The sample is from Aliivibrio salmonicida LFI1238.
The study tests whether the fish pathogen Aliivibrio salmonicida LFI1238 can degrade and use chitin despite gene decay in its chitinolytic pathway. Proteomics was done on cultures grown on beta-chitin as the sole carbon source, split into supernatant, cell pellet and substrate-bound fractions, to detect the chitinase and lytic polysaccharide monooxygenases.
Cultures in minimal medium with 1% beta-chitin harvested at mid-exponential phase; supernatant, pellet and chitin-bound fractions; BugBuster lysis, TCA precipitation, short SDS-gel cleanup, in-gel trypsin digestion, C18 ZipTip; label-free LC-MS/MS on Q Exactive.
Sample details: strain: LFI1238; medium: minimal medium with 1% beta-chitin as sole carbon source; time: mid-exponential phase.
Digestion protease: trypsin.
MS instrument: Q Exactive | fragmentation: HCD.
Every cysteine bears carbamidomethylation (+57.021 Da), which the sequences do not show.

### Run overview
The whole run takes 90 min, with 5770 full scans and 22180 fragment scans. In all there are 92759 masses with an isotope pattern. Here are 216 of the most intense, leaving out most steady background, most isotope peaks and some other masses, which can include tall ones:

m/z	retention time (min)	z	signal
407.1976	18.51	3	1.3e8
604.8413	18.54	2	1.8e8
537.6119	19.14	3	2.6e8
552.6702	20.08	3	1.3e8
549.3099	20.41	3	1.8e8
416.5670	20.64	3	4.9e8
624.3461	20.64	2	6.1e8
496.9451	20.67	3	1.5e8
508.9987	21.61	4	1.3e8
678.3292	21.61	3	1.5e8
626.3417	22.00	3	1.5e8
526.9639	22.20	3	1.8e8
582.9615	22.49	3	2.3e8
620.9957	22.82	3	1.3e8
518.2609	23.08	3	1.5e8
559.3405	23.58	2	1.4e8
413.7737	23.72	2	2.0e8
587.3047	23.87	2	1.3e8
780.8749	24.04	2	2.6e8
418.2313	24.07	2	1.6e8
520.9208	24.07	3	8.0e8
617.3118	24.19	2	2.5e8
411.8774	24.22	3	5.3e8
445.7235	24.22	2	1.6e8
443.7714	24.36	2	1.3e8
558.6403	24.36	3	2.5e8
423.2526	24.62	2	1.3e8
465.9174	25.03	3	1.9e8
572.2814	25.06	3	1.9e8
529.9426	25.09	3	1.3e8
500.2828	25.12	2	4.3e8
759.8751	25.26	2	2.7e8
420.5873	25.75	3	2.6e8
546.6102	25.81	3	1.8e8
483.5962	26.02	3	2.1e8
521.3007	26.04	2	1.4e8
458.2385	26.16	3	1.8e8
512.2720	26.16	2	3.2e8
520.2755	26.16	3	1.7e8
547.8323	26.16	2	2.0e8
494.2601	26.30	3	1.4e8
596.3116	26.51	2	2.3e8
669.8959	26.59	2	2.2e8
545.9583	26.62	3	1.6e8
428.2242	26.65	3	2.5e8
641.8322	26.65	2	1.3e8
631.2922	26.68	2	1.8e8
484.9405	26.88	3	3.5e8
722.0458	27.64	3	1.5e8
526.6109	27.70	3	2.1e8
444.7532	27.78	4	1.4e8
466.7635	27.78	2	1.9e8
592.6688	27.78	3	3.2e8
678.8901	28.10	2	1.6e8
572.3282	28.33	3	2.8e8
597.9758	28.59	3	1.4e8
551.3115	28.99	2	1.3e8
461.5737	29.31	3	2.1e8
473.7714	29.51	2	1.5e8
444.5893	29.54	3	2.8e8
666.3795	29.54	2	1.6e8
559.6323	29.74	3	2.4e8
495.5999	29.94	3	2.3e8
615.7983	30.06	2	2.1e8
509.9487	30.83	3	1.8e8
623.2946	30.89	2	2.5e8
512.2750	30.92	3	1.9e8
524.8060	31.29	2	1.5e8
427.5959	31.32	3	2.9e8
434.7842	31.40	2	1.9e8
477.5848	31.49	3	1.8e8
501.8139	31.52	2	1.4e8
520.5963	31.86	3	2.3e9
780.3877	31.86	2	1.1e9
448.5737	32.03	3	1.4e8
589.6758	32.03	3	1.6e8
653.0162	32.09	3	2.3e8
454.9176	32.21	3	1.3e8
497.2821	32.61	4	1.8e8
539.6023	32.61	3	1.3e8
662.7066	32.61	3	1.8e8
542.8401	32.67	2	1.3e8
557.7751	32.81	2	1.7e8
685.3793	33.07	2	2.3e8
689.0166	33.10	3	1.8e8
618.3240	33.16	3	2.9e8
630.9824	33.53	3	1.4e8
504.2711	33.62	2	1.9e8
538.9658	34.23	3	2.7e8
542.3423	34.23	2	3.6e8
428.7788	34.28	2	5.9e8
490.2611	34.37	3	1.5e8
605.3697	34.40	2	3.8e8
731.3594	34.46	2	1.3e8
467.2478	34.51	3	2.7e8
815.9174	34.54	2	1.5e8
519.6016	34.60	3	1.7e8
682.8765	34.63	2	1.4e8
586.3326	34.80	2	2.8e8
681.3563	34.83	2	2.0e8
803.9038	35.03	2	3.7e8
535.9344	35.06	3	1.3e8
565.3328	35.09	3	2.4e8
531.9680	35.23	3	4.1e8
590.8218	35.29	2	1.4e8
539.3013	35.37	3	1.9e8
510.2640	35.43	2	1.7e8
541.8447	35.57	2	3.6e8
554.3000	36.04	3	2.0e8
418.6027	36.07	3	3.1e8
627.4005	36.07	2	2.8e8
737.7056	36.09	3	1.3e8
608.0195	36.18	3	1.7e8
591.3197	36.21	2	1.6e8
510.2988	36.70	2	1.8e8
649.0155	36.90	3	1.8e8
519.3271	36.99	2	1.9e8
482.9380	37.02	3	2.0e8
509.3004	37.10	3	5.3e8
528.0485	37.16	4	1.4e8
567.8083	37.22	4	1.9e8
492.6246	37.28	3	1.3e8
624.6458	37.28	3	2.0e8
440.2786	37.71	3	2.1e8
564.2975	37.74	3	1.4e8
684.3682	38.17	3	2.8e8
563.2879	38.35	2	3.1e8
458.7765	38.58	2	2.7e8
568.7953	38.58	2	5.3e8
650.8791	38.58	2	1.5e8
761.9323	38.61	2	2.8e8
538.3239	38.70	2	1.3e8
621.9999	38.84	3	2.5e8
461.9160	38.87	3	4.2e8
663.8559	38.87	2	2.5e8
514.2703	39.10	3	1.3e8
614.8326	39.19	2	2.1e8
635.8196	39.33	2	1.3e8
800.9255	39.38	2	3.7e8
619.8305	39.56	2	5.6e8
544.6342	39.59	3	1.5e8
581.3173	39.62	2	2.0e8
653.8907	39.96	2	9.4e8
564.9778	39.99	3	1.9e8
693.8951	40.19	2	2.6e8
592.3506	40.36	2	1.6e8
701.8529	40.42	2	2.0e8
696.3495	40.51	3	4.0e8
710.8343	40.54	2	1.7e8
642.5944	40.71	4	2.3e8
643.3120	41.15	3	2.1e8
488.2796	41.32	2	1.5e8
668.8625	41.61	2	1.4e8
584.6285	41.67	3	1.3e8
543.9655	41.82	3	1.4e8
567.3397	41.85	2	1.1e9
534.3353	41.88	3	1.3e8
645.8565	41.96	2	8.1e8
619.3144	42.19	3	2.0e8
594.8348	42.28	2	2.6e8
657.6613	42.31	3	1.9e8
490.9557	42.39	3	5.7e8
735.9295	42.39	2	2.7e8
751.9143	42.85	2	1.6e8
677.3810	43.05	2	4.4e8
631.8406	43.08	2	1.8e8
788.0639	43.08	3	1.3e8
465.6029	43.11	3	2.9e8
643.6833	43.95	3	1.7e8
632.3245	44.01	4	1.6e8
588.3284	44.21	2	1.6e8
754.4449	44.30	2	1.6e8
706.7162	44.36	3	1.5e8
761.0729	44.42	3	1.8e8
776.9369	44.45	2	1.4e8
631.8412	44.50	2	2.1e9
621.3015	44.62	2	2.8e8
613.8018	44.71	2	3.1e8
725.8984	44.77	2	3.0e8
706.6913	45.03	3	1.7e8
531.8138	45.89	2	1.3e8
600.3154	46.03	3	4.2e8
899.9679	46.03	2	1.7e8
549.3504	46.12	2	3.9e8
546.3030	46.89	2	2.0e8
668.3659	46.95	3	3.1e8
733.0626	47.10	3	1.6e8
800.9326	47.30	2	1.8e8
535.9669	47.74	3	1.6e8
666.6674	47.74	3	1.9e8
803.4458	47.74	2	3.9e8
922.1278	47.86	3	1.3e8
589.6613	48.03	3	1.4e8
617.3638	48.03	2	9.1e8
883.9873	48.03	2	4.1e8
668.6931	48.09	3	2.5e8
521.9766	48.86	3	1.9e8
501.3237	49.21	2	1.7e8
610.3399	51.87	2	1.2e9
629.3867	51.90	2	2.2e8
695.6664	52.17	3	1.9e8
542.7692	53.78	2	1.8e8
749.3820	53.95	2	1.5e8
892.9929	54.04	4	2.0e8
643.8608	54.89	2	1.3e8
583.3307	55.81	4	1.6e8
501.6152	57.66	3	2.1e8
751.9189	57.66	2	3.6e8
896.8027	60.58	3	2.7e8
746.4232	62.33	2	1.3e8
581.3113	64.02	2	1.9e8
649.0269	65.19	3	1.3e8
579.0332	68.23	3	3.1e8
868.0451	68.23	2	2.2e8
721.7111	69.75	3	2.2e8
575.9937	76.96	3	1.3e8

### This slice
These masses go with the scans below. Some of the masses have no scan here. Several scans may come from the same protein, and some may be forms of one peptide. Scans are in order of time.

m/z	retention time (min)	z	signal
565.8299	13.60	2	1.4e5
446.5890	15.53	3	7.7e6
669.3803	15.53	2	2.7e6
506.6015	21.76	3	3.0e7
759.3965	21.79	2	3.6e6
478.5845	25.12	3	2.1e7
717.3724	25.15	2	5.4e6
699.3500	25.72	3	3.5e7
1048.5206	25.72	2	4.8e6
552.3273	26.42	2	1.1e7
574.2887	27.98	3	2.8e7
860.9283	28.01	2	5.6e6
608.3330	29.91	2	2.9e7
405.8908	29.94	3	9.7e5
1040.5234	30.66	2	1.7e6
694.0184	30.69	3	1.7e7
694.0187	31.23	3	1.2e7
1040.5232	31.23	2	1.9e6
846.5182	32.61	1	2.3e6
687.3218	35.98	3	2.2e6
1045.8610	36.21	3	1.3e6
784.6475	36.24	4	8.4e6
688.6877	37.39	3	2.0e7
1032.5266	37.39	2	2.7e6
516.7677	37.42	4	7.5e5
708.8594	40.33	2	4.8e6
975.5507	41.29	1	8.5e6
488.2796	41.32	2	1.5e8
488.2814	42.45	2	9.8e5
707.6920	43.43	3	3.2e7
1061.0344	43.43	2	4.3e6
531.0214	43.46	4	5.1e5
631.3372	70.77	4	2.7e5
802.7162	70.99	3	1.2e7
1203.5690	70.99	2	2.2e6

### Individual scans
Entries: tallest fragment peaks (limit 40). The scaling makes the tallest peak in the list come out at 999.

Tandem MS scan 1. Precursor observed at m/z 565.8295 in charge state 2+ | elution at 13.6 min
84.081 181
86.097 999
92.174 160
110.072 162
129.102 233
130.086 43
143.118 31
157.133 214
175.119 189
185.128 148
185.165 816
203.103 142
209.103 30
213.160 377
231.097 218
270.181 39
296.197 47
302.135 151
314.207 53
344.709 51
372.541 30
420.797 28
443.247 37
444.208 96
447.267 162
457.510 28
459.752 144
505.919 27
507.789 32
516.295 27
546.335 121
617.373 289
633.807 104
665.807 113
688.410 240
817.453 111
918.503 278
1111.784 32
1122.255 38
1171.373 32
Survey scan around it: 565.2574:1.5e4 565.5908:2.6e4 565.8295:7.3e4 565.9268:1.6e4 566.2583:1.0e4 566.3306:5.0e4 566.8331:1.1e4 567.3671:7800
Best hit: VLTEAAVSGKR (secure, 99%)
Protein: DNA-directed RNA polymerase subunit beta' (rpoC, B6ENR2)
Fragment assignments:
84.081: Imm-K-NH3
86.097: Imm-L/I
175.119: y1
185.165: a2
203.103: internal TE-CO
213.160: b2
231.097: internal TE
296.197: b3-H2O
302.135: internal TEA
314.207: b3
344.709: y7^2+
443.247: b4
447.267: y4
459.752: y9^2+
516.295: y10^2+
546.335: y5
617.373: y6
688.410: y7
817.453: y8
918.503: y9

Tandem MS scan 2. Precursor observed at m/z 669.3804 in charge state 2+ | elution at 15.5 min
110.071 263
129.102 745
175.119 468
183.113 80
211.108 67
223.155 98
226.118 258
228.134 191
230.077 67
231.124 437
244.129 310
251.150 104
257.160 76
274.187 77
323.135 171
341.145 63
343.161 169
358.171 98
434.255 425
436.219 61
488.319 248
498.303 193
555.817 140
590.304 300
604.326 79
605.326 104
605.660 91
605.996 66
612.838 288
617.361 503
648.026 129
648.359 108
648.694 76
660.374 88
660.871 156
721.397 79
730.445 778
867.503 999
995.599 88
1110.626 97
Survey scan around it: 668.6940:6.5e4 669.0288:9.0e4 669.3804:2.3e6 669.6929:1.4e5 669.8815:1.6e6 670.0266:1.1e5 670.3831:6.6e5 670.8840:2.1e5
Best hit: INDKHIETIVR (secure, 99%)
Protein: DNA-directed RNA polymerase subunit beta' (rpoC, B6ENR2)
Fragment assignments:
110.071: Imm-H
175.119: y1
211.108: b2-NH3
223.155: internal HI-CO
228.134: b2
230.077: internal ND
244.129: internal DK
251.150: internal HI
257.160: y2-NH3
274.187: y2
343.161: b3
358.171: internal NDK
434.255: y7^2+
488.319: y4
498.303: y8^2+
555.817: y9^2+
590.304: b5-H2O
604.326: y10-NH3^2+
612.838: y10^2+
617.361: y5
660.374: precursor-H2O^2+
660.871: precursor-NH3^2+
721.397: b6
730.445: y6
867.503: y7
995.599: y8
1110.626: y9

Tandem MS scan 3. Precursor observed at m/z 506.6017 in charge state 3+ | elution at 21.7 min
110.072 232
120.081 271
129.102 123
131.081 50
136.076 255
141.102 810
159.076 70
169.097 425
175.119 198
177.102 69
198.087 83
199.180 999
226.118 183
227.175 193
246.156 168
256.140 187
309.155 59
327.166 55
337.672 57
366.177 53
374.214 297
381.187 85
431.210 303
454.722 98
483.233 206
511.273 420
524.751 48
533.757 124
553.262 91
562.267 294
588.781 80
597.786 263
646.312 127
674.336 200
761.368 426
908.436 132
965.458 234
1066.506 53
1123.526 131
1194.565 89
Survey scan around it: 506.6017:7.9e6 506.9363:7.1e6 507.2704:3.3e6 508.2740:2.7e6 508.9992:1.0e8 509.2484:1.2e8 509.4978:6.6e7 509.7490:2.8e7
Best hit: LIPAGTGFSYHQAR (secure, 99%)
Protein: DNA-directed RNA polymerase subunit beta' (rpoC, B6ENR2)
Fragment assignments:
110.072: Imm-H
120.081: Imm-F
131.081: internal GT-CO
136.076: Imm-Y
141.102: internal PA-CO
159.076: internal GT
169.097: internal PA
175.119: y1
199.180: a2
226.118: internal PAG
227.175: b2
246.156: y2
256.140: y4^2+
327.166: internal PAGT
337.672: y5^2+
374.214: y3
381.187: y6^2+
431.210: y12^3+
454.722: y7^2+
483.233: y8^2+
511.273: y4
524.751: y9-H2O^2+
533.757: y9^2+
553.262: y10-H2O^2+
562.267: y10^2+
588.781: y11-H2O^2+
597.786: y11^2+
646.312: y12^2+
674.336: y5
761.368: y6
908.436: y7
965.458: y8
1066.506: y9
1123.526: y10
1194.565: y11

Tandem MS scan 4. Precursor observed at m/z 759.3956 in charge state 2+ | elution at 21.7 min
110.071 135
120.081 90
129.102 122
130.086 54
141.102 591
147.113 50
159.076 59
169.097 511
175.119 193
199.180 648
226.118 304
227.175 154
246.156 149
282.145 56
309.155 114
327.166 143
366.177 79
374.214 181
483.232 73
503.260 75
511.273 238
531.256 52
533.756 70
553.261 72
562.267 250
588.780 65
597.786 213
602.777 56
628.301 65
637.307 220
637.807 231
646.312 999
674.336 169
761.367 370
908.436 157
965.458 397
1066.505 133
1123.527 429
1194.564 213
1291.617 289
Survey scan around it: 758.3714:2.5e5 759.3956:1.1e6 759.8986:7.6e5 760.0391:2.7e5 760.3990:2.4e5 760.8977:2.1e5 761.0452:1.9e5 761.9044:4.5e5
Same neutral mass as scan 3, at another charge and at about the same time. Shared peaks include that scan's y8^2+, y9, y9^2+, y10, y10^2+, y11, y11^2+ and y12^2+.
Best hit: LIPAGTGFSYHQAR (secure, 99%)
Protein: DNA-directed RNA polymerase subunit beta' (rpoC, B6ENR2)
Fragment assignments:
110.071: Imm-H
120.081: Imm-F
141.102: internal PA-CO
159.076: internal GT
169.097: internal PA
175.119: y1
199.180: a2
226.118: internal PAG
227.175: b2
246.156: y2
327.166: internal PAGT
374.214: y3
483.232: y8^2+
511.273: y4
531.256: internal PAGTGF
533.756: y9^2+
553.261: y10-H2O^2+
562.267: y10^2+
588.780: y11-H2O^2+
597.786: y11^2+
637.307: y12-H2O^2+
637.807: y12-H2O^2+ iso1
646.312: y12^2+
674.336: y5
761.367: y6
908.436: y7
965.458: y8
1066.505: y9
1123.527: y10
1194.564: y11
1291.617: y12

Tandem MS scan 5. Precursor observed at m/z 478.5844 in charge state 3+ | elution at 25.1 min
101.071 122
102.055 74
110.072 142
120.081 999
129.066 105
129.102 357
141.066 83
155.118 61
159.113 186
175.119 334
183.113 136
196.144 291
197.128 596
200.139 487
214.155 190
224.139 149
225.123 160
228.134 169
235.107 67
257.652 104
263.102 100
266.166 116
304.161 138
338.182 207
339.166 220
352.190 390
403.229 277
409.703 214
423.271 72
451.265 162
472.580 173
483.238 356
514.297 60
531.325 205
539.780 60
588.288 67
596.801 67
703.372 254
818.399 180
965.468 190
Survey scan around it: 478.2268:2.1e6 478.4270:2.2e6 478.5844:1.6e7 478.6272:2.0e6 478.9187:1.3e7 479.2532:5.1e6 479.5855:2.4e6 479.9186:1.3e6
Best hit: QLNIFDGDKVER (secure, 99%)
Protein: DNA-directed RNA polymerase subunit beta' (rpoC, B6ENR2)
Fragment assignments:
101.071: a1
102.055: Imm-E
120.081: Imm-F
175.119: y1
200.139: internal LN-CO
214.155: a2
224.139: b2-H2O
225.123: b2-NH3
228.134: internal LN
235.107: internal FD-CO
257.652: y4-NH3^2+
263.102: internal FD
266.166: y4^2+
304.161: y2
338.182: b3-H2O
339.166: b3-NH3
352.190: y6^2+
403.229: y3
409.703: y7^2+
451.265: b4-H2O
472.580: precursor-H2O^3+
483.238: y8^2+
514.297: y4-NH3
531.325: y4
539.780: y9^2+
588.288: y10-NH3^2+
596.801: y10^2+
703.372: y6
818.399: y7
965.468: y8

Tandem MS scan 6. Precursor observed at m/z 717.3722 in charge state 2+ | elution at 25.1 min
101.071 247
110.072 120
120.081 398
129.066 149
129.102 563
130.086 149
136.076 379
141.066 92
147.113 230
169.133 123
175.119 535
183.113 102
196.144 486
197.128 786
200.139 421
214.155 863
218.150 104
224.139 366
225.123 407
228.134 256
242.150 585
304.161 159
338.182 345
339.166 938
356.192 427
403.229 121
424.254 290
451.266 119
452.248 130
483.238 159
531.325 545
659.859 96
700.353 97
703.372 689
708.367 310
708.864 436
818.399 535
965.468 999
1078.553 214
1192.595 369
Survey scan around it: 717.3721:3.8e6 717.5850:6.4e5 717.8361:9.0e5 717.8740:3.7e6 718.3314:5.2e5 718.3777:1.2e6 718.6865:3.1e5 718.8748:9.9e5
Same neutral mass as scan 5, in a different charge state and at about the same time. Shared peaks include that scan's y1, y2, y3, y4, y6, y7, y8 and y8^2+.
Best hit: QLNIFDGDKVER (secure, 99%)
Protein: DNA-directed RNA polymerase subunit beta' (rpoC, B6ENR2)
Fragment assignments:
101.071: a1
120.081: Imm-F
175.119: y1
200.139: internal LN-CO
214.155: a2
224.139: b2-H2O
225.123: b2-NH3
228.134: internal LN
242.150: b2
304.161: y2
338.182: b3-H2O
339.166: b3-NH3
356.192: b3
403.229: y3
451.266: b4-H2O
452.248: b4-NH3
483.238: y8^2+
531.325: y4
703.372: y6
708.367: precursor-H2O^2+
708.864: precursor-NH3^2+
818.399: y7
965.468: y8
1078.553: y9
1192.595: y10

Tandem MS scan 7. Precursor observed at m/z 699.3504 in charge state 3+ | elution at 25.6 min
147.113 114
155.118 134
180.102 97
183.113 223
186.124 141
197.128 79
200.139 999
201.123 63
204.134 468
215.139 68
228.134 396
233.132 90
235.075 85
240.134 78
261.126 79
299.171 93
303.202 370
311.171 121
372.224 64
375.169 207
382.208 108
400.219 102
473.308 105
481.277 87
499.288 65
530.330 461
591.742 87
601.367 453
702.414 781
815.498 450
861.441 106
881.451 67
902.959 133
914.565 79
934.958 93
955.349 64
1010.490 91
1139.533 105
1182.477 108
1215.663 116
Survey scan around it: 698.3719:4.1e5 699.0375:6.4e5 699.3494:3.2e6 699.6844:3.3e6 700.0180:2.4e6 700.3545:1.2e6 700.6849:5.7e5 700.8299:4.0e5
Best hit: NLM[Oxidation]SSM[Oxidation]GKGDEVLTAGGLVGK (secure, 99%)
Protein: Sec translocon accessory complex subunit YajC (VSAL_I2434, B6EK64)
Fragment assignments:
147.113: y1
186.124: y2-H2O
197.128: internal LT-H2O
200.139: a2
204.134: y2
215.139: internal LT
228.134: b2
233.132: internal LM[Oxidation]-CO
235.075: internal M[Oxidation]S
261.126: internal LM[Oxidation]
299.171: internal AGGL
303.202: y3
311.171: b3-CH4SO
375.169: b3
473.308: y5
530.330: y6
591.742: b11^2+
601.367: y7
702.414: y8
815.498: y9
861.441: y18^2+
902.959: y19-CH4SO^2+
914.565: y10
934.958: y19^2+
1182.477: b11
1215.663: y13

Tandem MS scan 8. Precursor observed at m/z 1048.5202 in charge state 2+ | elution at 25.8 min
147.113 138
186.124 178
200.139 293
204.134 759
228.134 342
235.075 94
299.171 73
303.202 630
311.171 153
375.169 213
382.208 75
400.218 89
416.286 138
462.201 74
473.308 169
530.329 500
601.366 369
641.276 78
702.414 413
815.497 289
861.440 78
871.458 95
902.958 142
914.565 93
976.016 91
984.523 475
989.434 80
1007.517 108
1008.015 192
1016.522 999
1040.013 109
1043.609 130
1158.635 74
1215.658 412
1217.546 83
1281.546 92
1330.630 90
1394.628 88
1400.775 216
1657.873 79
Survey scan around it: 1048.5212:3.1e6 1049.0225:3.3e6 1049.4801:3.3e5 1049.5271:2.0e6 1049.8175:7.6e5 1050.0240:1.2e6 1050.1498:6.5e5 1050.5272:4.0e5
The same neutral mass as scan 7, at another charge and at about the same time. Recurring here: scan 7's y5, y6, y7, y8, y9, y10, y13 and y18^2+.
Best hit: NLM[Oxidation]SSM[Oxidation]GKGDEVLTAGGLVGK (secure, 99%)
Protein: Sec translocon accessory complex subunit YajC (VSAL_I2434, B6EK64)
Fragment assignments:
147.113: y1
186.124: y2-H2O
200.139: a2
204.134: y2
228.134: b2
235.075: internal M[Oxidation]S
299.171: internal AGGL
303.202: y3
311.171: b3-CH4SO
375.169: b3
416.286: y4
462.201: b4
473.308: y5
530.329: y6
601.366: y7
641.276: b12^2+
702.414: y8
815.497: y9
861.440: y18^2+
914.565: y10
989.434: b10-CH4SO
1016.522: precursor-CH4SO^2+
1040.013: precursor-NH3^2+
1043.609: y11
1158.635: y12
1215.658: y13
1217.546: b12-CH4SO
1281.546: b12
1330.630: b13-CH4SO
1394.628: b13
1400.775: y15
1657.873: y18-CH4SO

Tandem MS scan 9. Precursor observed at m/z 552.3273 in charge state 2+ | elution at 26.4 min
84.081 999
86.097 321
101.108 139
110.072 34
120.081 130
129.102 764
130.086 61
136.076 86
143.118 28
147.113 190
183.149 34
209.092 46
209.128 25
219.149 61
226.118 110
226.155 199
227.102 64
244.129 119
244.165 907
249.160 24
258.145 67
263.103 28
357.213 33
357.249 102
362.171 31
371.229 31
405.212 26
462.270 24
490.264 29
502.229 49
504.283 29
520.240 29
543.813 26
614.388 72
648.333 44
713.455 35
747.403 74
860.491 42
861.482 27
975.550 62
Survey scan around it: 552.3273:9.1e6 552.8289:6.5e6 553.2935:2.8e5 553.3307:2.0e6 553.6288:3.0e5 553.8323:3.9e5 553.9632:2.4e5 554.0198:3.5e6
Best hit: KDFVSAVLPK (secure, 99%)
Protein: Sec translocon accessory complex subunit YajC (VSAL_I2434, B6EK64)
Fragment assignments:
84.081: Imm-K-NH3
86.097: Imm-L/I
101.108: a1
120.081: Imm-F
129.102: y1-H2O
130.086: y1-NH3
147.113: y1
226.118: b2-H2O
226.155: y2-H2O
227.102: b2-NH3
244.129: b2
244.165: y2
258.145: internal VSA
263.103: internal DF
357.213: internal VSAV
357.249: y3
362.171: internal DFV
371.229: internal SAVL
405.212: internal FVSA
462.270: a4
490.264: b4
543.813: precursor-NH3^2+
614.388: y6
648.333: b6
713.455: y7
747.403: b7
860.491: b8
975.550: y9

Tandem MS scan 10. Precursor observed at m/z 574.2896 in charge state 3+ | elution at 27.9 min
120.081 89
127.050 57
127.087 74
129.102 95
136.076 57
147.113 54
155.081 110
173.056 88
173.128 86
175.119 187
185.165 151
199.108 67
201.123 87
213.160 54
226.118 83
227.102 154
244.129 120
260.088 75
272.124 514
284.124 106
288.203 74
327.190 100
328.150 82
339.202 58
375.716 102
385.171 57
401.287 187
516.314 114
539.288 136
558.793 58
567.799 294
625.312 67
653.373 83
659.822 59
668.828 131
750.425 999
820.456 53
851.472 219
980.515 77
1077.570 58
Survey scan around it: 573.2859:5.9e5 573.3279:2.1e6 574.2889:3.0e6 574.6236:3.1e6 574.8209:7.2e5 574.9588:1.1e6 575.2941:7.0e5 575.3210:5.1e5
Best hit: GDVISDGPETPHDILR (secure, 99%)
Protein: DNA-directed RNA polymerase subunit beta' (rpoC, B6ENR2)
Fragment assignments:
127.087: internal GP-CO
155.081: internal GP
173.056: b2
173.128: internal IS-CO
175.119: y1
185.165: internal VI-CO
199.108: internal TP
201.123: internal IS
213.160: internal VI
227.102: internal PE
244.129: a3
260.088: internal SDG
272.124: b3
284.124: internal GPE
288.203: y2
327.190: y5^2+
328.150: internal PET
375.716: y6^2+
385.171: internal GPET
401.287: y3
516.314: y4
539.288: y9^2+
558.793: y10-H2O^2+
567.799: y10^2+
625.312: y11^2+
653.373: y5
659.822: y12-H2O^2+
668.828: y12^2+
750.425: y6
851.472: y7
980.515: y8
1077.570: y9

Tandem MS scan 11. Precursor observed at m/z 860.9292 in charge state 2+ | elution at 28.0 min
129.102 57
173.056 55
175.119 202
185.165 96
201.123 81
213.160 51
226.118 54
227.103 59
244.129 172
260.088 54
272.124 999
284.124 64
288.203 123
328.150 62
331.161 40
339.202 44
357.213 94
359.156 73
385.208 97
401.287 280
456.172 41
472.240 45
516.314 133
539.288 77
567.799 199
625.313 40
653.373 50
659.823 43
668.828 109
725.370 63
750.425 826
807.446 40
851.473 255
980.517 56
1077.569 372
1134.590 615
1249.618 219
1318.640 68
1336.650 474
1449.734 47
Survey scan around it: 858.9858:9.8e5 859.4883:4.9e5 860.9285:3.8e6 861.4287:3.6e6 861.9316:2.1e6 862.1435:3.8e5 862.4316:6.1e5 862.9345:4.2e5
Same neutral mass as scan 10, at another charge and at about the same time. Recurring here: scan 10's y6, y7, y8, y9, y9^2+, y10^2+, y11^2+ and y12^2+.
Best hit: GDVISDGPETPHDILR (secure, 99%)
Protein: DNA-directed RNA polymerase subunit beta' (rpoC, B6ENR2)
Fragment assignments:
173.056: b2
175.119: y1
185.165: internal VI-CO
201.123: internal IS
213.160: internal VI
227.103: internal PE
244.129: a3
260.088: internal SDG
272.124: b3
284.124: internal GPE
288.203: y2
328.150: internal PET
357.213: a4
385.208: b4
401.287: y3
472.240: b5
516.314: y4
539.288: y9^2+
567.799: y10^2+
625.313: y11^2+
653.373: y5
659.823: y12-H2O^2+
668.828: y12^2+
725.370: y13^2+
750.425: y6
851.473: y7
980.517: y8
1077.569: y9
1134.590: y10
1249.618: y11
1318.640: y12-H2O
1336.650: y12
1449.734: y13

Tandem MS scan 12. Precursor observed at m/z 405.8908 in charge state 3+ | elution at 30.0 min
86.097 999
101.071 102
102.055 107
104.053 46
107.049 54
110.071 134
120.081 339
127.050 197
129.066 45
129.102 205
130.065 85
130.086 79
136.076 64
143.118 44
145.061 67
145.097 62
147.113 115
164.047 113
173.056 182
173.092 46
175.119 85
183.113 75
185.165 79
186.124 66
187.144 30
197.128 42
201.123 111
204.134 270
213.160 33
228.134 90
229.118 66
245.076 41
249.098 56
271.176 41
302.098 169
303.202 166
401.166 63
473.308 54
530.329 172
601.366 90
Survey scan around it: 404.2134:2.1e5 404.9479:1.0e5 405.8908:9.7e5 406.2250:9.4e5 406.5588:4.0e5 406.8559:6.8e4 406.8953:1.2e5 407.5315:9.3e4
Relative to scan 8, the neutral mass is about 880.38 Da lighter. The peaks in common include scan 8's y1, y2, y3, y5, y6 and y7. Shifted by that mass: scan 8's b12 to 401.166 (b4 here).
Best hit: GDEVLTAGGLVGK (secure, 99%)
Protein: Sec translocon accessory complex subunit YajC (VSAL_I2434, B6EK64)
Fragment assignments:
86.097: Imm-L/I
101.071: internal AG-CO
102.055: Imm-E
129.066: internal AG
129.102: y1-H2O
130.086: y1-NH3
145.061: a2
145.097: internal TA-CO
147.113: y1
173.056: b2
173.092: internal TA
185.165: internal VL-CO
186.124: y2-H2O
201.123: internal EV-CO
204.134: y2
213.160: internal VL
228.134: internal GGL
229.118: internal EV
245.076: internal DE
302.098: b3
303.202: y3
401.166: b4
473.308: y5
530.329: y6
601.366: y7

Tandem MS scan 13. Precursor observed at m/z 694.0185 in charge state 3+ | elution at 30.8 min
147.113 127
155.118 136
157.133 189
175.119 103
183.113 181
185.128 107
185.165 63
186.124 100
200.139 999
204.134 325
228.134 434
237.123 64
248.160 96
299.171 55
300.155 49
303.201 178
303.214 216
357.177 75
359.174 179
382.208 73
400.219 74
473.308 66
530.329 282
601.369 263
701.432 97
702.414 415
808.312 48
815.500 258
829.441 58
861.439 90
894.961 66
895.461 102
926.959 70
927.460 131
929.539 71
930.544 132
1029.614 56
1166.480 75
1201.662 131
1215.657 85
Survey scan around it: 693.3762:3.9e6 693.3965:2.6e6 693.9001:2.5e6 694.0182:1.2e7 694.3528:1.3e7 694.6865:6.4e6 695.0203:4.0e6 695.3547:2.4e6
Relative to scan 8, the neutral mass is about 15.99 Da lighter. The peaks in common include scan 8's y3, y5, y6, y7, y8, y9, y13 and y18^2+. Moved by the same mass: scan 8's b3 to 359.174.
Best hit: NLMSSM[Oxidation]GKGDEVLTAGGLVGK (secure, 99%)
Protein: Sec translocon accessory complex subunit YajC (VSAL_I2434, B6EK64)
Fragment assignments:
147.113: y1
186.124: y2-H2O
200.139: a2
204.134: y2
228.134: b2
299.171: internal AGGL
303.201: y3
359.174: b3
473.308: y5
530.329: y6
601.369: y7
702.414: y8
815.500: y9
829.441: y18-CH4SO^2+
861.439: y18^2+
894.961: y19-CH4SO^2+
895.461: y19-CH4SO^2+ iso1
926.959: y19^2+
927.460: y19^2+ iso1
1166.480: b11
1215.657: y13

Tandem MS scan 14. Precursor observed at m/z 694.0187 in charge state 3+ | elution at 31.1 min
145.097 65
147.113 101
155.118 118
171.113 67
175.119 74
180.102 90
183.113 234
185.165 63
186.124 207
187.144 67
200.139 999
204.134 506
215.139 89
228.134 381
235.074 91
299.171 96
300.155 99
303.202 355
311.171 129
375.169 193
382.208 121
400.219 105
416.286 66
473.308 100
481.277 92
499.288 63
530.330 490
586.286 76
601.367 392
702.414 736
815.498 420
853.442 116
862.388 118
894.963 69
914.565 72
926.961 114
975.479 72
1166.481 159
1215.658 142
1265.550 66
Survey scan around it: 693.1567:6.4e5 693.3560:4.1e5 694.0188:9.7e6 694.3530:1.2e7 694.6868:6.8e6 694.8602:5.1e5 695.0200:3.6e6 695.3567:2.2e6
Same precursor as scan 13 and at about the same time. A modification may sit on another residue here, which would move the fragments between the two sites. Shared peaks include that scan's y3, y5, y6, y7, y8, y9, y13 and y19^2+.
Best hit: NLM[Oxidation]SSMGKGDEVLTAGGLVGK (secure, 98%)
Protein: Sec translocon accessory complex subunit YajC (VSAL_I2434, B6EK64)
Fragment assignments:
147.113: y1
171.113: internal GL
186.124: y2-H2O
187.144: internal LT-CO
200.139: a2
204.134: y2
215.139: internal LT
228.134: b2
235.074: internal M[Oxidation]S
299.171: internal AGGL
303.202: y3
311.171: b3-CH4SO
375.169: b3
416.286: y4
473.308: y5
530.330: y6
601.367: y7
702.414: y8
815.498: y9
853.442: y18^2+
894.963: y19-CH4SO^2+
914.565: y10
926.961: y19^2+
1166.481: b11
1215.658: y13
1265.550: b12

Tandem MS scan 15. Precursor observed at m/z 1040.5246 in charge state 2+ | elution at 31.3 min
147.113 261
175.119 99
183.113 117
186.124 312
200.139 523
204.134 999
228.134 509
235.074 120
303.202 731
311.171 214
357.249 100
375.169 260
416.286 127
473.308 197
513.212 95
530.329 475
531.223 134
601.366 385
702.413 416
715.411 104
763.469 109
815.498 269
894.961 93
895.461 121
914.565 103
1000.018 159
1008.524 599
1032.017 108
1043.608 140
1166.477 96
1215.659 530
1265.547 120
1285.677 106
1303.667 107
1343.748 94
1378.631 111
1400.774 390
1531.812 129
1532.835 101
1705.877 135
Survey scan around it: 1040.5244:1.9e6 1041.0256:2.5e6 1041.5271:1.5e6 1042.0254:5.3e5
Same neutral mass as scan 14, at another charge and at about the same time. The peaks in common include scan 14's y4, y5, y6, y7, y8, y9, y10 and y13.
Best hit: NLM[Oxidation]SSMGKGDEVLTAGGLVGK (secure, 99%)
Protein: Sec translocon accessory complex subunit YajC (VSAL_I2434, B6EK64)
Fragment assignments:
147.113: y1
186.124: y2-H2O
200.139: a2
204.134: y2
228.134: b2
235.074: internal M[Oxidation]S
303.202: y3
311.171: b3-CH4SO
375.169: b3
416.286: y4
473.308: y5
530.329: y6
531.223: b5-H2O
601.366: y7
702.413: y8
815.498: y9
914.565: y10
1008.524: precursor-CH4SO^2+
1032.017: precursor-NH3^2+
1043.608: y11
1166.477: b11
1215.659: y13
1265.547: b12
1343.748: y14
1378.631: b13
1400.774: y15
1531.812: y16
1705.877: y18

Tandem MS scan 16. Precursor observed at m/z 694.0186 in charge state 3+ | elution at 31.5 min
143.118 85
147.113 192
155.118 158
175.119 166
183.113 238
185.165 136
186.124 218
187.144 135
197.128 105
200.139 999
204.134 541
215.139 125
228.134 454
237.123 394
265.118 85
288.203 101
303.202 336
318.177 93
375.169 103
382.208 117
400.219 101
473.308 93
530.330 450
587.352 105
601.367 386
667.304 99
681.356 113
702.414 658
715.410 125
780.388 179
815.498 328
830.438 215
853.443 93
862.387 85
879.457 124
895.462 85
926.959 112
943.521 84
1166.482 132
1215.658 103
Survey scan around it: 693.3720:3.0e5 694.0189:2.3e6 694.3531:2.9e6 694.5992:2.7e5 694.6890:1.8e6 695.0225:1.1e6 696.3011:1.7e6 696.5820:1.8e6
Same precursor as scan 13. A modification may sit on another residue here, which would move the fragments between the two sites. The peaks in common include scan 13's y3, y5, y6, y7, y8, y9, y13 and y19^2+.
Best hit: NLM[Oxidation]SSMGKGDEVLTAGGLVGK (secure, 98%)
Protein: Sec translocon accessory complex subunit YajC (VSAL_I2434, B6EK64)
Fragment assignments:
147.113: y1
186.124: y2-H2O
187.144: internal LT-CO
197.128: internal LT-H2O
200.139: a2
204.134: y2
215.139: internal LT
228.134: b2
303.202: y3
375.169: b3
473.308: y5
530.330: y6
601.367: y7
702.414: y8
815.498: y9
853.443: y18^2+
926.959: y19^2+
1166.482: b11
1215.658: y13

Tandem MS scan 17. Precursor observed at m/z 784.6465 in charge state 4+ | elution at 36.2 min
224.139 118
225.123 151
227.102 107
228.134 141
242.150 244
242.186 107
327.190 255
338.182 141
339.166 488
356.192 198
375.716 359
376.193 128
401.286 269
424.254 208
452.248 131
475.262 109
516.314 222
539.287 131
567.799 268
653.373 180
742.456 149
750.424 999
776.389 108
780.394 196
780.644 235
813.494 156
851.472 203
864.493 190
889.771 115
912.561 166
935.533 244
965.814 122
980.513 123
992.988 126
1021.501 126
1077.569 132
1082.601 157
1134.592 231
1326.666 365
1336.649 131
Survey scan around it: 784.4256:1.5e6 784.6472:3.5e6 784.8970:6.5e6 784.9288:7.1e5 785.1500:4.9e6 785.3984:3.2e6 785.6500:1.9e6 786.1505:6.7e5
Compared with scan 10, this peptide measures about 1414.71 Da heavier. Recurring here: that scan's y5^2+, y6, y6^2+, y7, y8, y9, y9^2+ and y10^2+.
Best hit: QLNIFDGDKVERGDVISDGPETPHDILR (probable, 90%)
Protein: DNA-directed RNA polymerase subunit beta' (rpoC, B6ENR2)
Fragment assignments:
224.139: b2-H2O
225.123: b2-NH3
227.102: internal PE
228.134: internal LN
242.150: b2
327.190: y5^2+
338.182: b3-H2O
339.166: b3-NH3
356.192: b3
375.716: y6^2+
401.286: y3
452.248: b4-NH3
516.314: y4
539.287: y9^2+
567.799: y10^2+
653.373: y5
750.424: y6
780.394: precursor-NH3^4+
780.644: precursor-NH3^4+ iso1
851.472: y7
889.771: y24^3+
980.513: y8
992.988: b18-NH3^2+
1021.501: b19-NH3^2+
1077.569: y9
1134.592: y10
1336.649: y12

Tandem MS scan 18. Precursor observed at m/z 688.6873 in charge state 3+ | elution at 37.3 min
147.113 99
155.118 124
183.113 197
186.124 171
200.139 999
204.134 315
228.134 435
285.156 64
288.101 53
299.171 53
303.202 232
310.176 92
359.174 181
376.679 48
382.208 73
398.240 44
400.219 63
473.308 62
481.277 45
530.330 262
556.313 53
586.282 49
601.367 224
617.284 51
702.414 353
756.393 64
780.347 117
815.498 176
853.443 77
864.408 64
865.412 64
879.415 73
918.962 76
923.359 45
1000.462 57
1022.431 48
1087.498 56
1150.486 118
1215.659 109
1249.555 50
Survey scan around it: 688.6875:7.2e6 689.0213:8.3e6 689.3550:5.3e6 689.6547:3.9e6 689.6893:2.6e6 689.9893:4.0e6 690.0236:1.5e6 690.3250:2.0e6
Relative to scan 13, this peptide measures about 15.99 Da lighter. Shared peaks include scan 13's y2, y3, y5, y6, y7, y8, y9 and y13. Shifted by that mass, divided by the ion's charge: scan 13's b11 to 1150.486, y18^2+ to 853.443, y19^2+ to 918.962.
Best hit: NLMSSMGKGDEVLTAGGLVGK (secure, 99%)
Protein: Sec translocon accessory complex subunit YajC (VSAL_I2434, B6EK64)
Fragment assignments:
147.113: y1
186.124: y2-H2O
200.139: a2
204.134: y2
228.134: b2
299.171: internal AGGL
303.202: y3
359.174: b3
473.308: y5
530.330: y6
601.367: y7
702.414: y8
815.498: y9
853.443: y18^2+
918.962: y19^2+
1150.486: b11
1215.659: y13
1249.555: b12

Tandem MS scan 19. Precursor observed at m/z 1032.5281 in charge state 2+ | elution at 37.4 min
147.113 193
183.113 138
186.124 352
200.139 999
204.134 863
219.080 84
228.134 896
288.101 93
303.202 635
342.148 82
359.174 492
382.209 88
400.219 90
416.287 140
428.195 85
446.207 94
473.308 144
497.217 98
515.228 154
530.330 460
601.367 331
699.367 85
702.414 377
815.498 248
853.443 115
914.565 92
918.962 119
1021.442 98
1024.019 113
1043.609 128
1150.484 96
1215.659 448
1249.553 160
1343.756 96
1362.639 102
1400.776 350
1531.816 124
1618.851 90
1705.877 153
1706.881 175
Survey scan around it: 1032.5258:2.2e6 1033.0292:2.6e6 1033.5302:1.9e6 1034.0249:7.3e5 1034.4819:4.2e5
Same neutral mass as scan 18, in a different charge state and at about the same time. Recurring here: scan 18's y5, y6, y7, y8, y9, y13, y18^2+ and y19^2+.
Best hit: NLMSSMGKGDEVLTAGGLVGK (secure, 99%)
Protein: Sec translocon accessory complex subunit YajC (VSAL_I2434, B6EK64)
Fragment assignments:
147.113: y1
186.124: y2-H2O
200.139: a2
204.134: y2
219.080: internal MS
228.134: b2
303.202: y3
342.148: b3-NH3
359.174: b3
416.287: y4
428.195: b4-H2O
446.207: b4
473.308: y5
515.228: b5-H2O
530.330: y6
601.367: y7
702.414: y8
815.498: y9
853.443: y18^2+
914.565: y10
918.962: y19^2+
1021.442: b10
1024.019: precursor-NH3^2+
1043.609: y11
1150.484: b11
1215.659: y13
1249.553: b12
1343.756: y14
1362.639: b13
1400.776: y15
1531.816: y16
1618.851: y17
1705.877: y18
1706.881: y18 iso1

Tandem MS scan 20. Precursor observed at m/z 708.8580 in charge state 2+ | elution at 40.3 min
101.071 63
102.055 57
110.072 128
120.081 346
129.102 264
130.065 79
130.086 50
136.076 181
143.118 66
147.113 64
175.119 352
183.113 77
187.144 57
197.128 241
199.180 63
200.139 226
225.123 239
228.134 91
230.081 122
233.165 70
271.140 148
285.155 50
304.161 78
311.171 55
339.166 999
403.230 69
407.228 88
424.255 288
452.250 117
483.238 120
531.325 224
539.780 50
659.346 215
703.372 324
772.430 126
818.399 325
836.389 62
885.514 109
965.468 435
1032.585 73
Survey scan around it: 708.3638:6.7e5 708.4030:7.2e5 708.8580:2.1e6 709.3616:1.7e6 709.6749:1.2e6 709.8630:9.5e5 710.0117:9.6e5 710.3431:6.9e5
Compared with scan 6, the neutral mass is about 17.03 Da lighter. Recurring here: that scan's y1, y2, y3, y4, y6, y7, y8 and y8^2+. Moved by the same mass: scan 6's b2 to 225.123, b3 to 339.166.
Best hit: [Gln->pyro-Glu]-QLNIFDGDKVER (secure, 99%)
Protein: DNA-directed RNA polymerase subunit beta' (rpoC, B6ENR2)
Fragment assignments:
101.071: Imm-Q
102.055: Imm-E
120.081: Imm-F
175.119: y1
197.128: a2
200.139: internal LN-CO
225.123: b2
228.134: internal LN
304.161: y2
311.171: a3
339.166: b3
403.230: y3
424.255: a4
452.250: b4
483.238: y8^2+
531.325: y4
539.780: y9^2+
703.372: y6
818.399: y7
965.468: y8
Further peaks fit a co-eluting peptide: VGNLFILPASQTR (2+, m/z 708.40): b3 271.140, y6 659.346, y7 772.430, y8 885.514, y9 1032.585

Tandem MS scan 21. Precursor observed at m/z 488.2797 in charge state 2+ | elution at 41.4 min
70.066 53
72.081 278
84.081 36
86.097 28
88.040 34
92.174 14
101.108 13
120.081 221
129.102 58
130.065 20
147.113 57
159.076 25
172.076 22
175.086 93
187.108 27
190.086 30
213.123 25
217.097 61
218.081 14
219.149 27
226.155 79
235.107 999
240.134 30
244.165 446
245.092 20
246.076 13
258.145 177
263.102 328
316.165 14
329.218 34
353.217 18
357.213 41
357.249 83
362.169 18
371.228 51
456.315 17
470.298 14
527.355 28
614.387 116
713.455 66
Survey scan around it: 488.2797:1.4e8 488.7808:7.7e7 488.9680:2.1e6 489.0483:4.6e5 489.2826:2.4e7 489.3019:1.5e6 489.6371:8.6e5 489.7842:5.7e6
Relative to scan 9, the neutral mass is about 128.10 Da lighter. The peaks in common include scan 9's y1, y2, y3, y6 and y7. Shifted by that mass: that scan's b4 to 362.169 (b3 here).
Best hit: DFVSAVLPK (secure, 99%)
Protein: Sec translocon accessory complex subunit YajC (VSAL_I2434, B6EK64)
Fragment assignments:
70.066: Imm-P
72.081: Imm-V
84.081: Imm-K-NH3
86.097: Imm-L/I
88.040: a1
101.108: Imm-K
120.081: Imm-F
129.102: y1-H2O
147.113: y1
159.076: internal SA
187.108: internal VS
226.155: y2-H2O
235.107: a2
240.134: internal VSA-H2O
244.165: y2
245.092: b2-H2O
258.145: internal VSA
263.102: b2
357.213: internal VSAV
357.249: y3
362.169: b3
371.228: internal SAVL
456.315: y4
527.355: y5
614.387: y6
713.455: y7

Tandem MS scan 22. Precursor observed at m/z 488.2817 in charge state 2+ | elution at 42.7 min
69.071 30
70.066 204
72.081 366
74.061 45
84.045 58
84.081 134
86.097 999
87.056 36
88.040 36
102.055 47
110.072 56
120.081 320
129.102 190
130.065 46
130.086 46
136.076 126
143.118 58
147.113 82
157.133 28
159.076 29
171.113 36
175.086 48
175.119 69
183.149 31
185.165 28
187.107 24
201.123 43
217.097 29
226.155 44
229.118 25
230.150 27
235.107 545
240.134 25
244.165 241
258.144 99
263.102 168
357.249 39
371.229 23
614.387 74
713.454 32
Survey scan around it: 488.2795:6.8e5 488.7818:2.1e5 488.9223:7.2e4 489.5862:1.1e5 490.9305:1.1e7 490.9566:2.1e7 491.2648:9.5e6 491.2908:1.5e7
The same precursor as scan 21. The peaks in common include that scan's b2, y1, y2, y3, y6 and y7.
Best hit: DFVSAVLPK (secure, 99%)
Protein: Sec translocon accessory complex subunit YajC (VSAL_I2434, B6EK64)
Fragment assignments:
70.066: Imm-P
72.081: Imm-V
84.081: Imm-K-NH3
86.097: Imm-L/I
88.040: a1
120.081: Imm-F
129.102: y1-H2O
130.086: y1-NH3
143.118: internal AV-CO
147.113: y1
159.076: internal SA
171.113: internal AV
187.107: internal VS
226.155: y2-H2O
235.107: a2
240.134: internal VSA-H2O
244.165: y2
258.144: internal VSA
263.102: b2
357.249: y3
371.229: internal SAVL
614.387: y6
713.454: y7

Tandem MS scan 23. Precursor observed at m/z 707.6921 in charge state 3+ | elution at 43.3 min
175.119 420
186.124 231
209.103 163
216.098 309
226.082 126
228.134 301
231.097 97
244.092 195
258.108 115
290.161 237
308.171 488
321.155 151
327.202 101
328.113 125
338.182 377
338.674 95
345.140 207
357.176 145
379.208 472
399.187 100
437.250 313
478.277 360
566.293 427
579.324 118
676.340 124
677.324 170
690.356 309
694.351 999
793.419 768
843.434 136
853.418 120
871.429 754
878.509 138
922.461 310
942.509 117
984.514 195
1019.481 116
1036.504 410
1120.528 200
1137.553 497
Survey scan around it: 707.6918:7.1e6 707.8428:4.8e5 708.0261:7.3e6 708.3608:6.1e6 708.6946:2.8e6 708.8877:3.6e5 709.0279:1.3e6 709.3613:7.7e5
Best hit: GIHAVTEYITNEVQEVYR (secure, 99%)
Protein: DNA-directed RNA polymerase subunit beta' (rpoC, B6ENR2)
Fragment assignments:
175.119: y1
209.103: internal HA
216.098: internal TN
226.082: internal NE-H2O
228.134: internal VQ
231.097: internal TE
244.092: internal NE
258.108: internal QE
308.171: b3
321.155: y2-NH3
338.182: y2
338.674: y5-H2O^2+
345.140: internal TNE
357.176: internal EVQ
379.208: b4
437.250: y3
478.277: b5
566.293: y4
579.324: b6
676.340: y5-H2O
677.324: y5-NH3
690.356: b7-H2O
694.351: y5
793.419: y6
843.434: a8
853.418: b8-H2O
871.429: b8
922.461: y7
984.514: b9
1019.481: y8-NH3
1036.504: y8
1120.528: y9-NH3
1137.553: y9

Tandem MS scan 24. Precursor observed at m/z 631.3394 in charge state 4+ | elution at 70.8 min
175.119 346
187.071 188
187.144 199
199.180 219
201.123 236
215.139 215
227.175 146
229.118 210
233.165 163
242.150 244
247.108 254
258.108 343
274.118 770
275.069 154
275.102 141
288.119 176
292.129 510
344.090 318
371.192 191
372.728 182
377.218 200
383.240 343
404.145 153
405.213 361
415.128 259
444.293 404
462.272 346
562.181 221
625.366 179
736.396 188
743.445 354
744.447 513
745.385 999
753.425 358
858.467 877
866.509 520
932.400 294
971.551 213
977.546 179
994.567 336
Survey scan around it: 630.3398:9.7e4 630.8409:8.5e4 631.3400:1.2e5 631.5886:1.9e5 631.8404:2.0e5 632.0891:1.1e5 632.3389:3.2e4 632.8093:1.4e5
Best hit: no confident match
Several fragments fit a peptide of similar m/z: GSFLIDADGLVR (2+, m/z 631.84): y1 175.119, b3 292.129, b4 405.213, y4 444.293, y7 745.385, y8 858.467, y9 971.551

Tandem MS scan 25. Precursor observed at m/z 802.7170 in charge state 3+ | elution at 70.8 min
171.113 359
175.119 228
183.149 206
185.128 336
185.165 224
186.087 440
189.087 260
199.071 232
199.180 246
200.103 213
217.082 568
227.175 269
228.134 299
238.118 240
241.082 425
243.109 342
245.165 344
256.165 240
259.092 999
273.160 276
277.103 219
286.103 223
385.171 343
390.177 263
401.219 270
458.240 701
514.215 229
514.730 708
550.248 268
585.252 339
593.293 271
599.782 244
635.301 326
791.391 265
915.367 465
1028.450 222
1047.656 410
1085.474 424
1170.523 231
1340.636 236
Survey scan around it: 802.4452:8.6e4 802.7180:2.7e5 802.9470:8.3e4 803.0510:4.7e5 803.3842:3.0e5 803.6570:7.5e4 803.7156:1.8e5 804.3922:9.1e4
Best hit: VAPSAEEATDNLAALLNAGFSSEE (uncertain, 60%) or something else (uncertain, 40%)
Protein: DNA-directed RNA polymerase subunit beta' (rpoC, B6ENR2), if the peptide is right
Fragment assignments:
171.113: b2
259.092: y2-H2O
277.103: y2
1085.474: b11
1340.636: b14

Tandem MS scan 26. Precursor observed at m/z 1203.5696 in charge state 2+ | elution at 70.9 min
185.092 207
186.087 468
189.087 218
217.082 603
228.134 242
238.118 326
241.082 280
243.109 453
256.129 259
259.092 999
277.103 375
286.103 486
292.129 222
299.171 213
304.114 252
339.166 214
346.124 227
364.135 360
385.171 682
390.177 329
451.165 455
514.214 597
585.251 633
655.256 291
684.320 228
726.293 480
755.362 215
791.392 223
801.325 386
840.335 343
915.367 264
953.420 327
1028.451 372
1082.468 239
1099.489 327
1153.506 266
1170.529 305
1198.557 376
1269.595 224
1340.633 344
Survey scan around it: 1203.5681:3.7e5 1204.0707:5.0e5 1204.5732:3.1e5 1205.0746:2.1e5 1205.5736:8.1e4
Best hit: VAPSAEEATDNLAALLNAGFSSEE (secure, 99%)
Protein: DNA-directed RNA polymerase subunit beta' (rpoC, B6ENR2)
Fragment assignments:
238.118: internal APS-H2O
243.109: internal NAG
256.129: internal APS
259.092: y2-H2O
277.103: y2
286.103: internal SSE-H2O
292.129: internal GFS
299.171: internal NLA
304.114: internal SSE
346.124: y3-H2O
364.135: y3
385.171: internal PSAE
390.177: internal NAGF
451.165: y4
514.214: internal PSAEE
585.251: internal PSAEEA
655.256: y6
684.320: b7
726.293: y7
755.362: b8
840.335: y8
953.420: y9
1198.557: b12
1269.595: b13
1340.633: b14

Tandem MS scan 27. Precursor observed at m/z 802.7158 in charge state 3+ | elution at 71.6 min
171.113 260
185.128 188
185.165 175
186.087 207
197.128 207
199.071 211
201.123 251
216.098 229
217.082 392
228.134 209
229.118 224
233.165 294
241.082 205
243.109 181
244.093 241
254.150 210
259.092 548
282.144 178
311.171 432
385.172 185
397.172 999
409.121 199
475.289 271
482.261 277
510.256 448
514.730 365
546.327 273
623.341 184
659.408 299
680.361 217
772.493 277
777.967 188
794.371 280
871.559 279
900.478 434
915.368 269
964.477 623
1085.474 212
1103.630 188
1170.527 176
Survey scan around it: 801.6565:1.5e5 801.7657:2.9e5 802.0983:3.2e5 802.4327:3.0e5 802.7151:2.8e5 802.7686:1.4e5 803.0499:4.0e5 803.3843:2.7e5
Best hit: VAPSAEEATDNLAALLNAGFSSEE (uncertain, 60%) or something else (uncertain, 40%)
Protein: DNA-directed RNA polymerase subunit beta' (rpoC, B6ENR2), if the peptide is right
Fragment assignments:
171.113: b2
259.092: y2-H2O
1085.474: b11

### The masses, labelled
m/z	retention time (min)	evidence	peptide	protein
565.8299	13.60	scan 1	VLTEAAVSGKR	rpoC
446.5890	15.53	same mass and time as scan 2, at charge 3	INDKHIETIVR	rpoC
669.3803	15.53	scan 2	INDKHIETIVR	rpoC
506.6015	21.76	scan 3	LIPAGTGFSYHQAR	rpoC
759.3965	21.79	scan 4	LIPAGTGFSYHQAR	rpoC
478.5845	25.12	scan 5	QLNIFDGDKVER	rpoC
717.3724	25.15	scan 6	QLNIFDGDKVER	rpoC
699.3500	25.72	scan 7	NLM[Oxidation]SSM[Oxidation]GKGDEVLTAGGLVGK	Sec translocon accessory complex subunit YajC (B6EK64)
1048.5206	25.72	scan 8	NLM[Oxidation]SSM[Oxidation]GKGDEVLTAGGLVGK	Sec translocon accessory complex subunit YajC (B6EK64)
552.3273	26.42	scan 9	KDFVSAVLPK	Sec translocon accessory complex subunit YajC (B6EK64)
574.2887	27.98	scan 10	GDVISDGPETPHDILR	rpoC
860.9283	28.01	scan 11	GDVISDGPETPHDILR	rpoC
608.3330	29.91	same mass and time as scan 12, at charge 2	GDEVLTAGGLVGK	Sec translocon accessory complex subunit YajC (B6EK64)
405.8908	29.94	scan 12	GDEVLTAGGLVGK	Sec translocon accessory complex subunit YajC (B6EK64)
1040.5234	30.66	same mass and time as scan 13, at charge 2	NLMSSM[Oxidation]GKGDEVLTAGGLVGK	Sec translocon accessory complex subunit YajC (B6EK64)
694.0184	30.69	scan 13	NLMSSM[Oxidation]GKGDEVLTAGGLVGK	Sec translocon accessory complex subunit YajC (B6EK64)
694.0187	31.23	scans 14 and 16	NLM[Oxidation]SSMGKGDEVLTAGGLVGK	Sec translocon accessory complex subunit YajC (B6EK64)
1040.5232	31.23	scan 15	NLM[Oxidation]SSMGKGDEVLTAGGLVGK	Sec translocon accessory complex subunit YajC (B6EK64)
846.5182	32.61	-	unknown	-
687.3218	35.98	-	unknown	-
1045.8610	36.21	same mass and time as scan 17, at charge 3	QLNIFDGDKVERGDVISDGPETPHDILR	rpoC
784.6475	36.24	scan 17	QLNIFDGDKVERGDVISDGPETPHDILR	rpoC
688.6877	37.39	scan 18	NLMSSMGKGDEVLTAGGLVGK	Sec translocon accessory complex subunit YajC (B6EK64)
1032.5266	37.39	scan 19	NLMSSMGKGDEVLTAGGLVGK	Sec translocon accessory complex subunit YajC (B6EK64)
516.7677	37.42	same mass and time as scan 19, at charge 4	NLMSSMGKGDEVLTAGGLVGK	Sec translocon accessory complex subunit YajC (B6EK64)
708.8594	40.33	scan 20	[Gln->pyro-Glu]-QLNIFDGDKVER	rpoC
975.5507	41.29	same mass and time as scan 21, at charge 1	DFVSAVLPK	Sec translocon accessory complex subunit YajC (B6EK64)
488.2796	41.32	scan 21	DFVSAVLPK	Sec translocon accessory complex subunit YajC (B6EK64)
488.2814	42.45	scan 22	DFVSAVLPK	Sec translocon accessory complex subunit YajC (B6EK64)
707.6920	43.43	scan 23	GIHAVTEYITNEVQEVYR	rpoC
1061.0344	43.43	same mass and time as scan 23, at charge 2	GIHAVTEYITNEVQEVYR	rpoC
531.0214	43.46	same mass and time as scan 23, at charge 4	GIHAVTEYITNEVQEVYR	rpoC
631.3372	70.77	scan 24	unknown	-
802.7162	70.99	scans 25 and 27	VAPSAEEATDNLAALLNAGFSSEE (uncertain)	rpoC, if the peptide is right
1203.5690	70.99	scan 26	VAPSAEEATDNLAALLNAGFSSEE	rpoC

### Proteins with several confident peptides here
- Scans 1, 2, 3, 4, 5, 6, 10, 11, 17, 20, 23 and 26: 8 peptides of DNA-directed RNA polymerase subunit beta' (rpoC, B6ENR2). These scans cover residues 1195-1222, 1225-1242, 1248-1258, 1331-1341, 1356-1369 and 1378-1401 of its 1401 residues. Scans 25 and 27 may belong here too.
- Scans 7, 8, 9, 12, 13, 14, 15, 16, 18, 19, 21 and 22: 4 peptides of Sec translocon accessory complex subunit YajC (VSAL_I2434, B6EK64). These scans cover residues 50-70 and 95-104 of its 110 residues.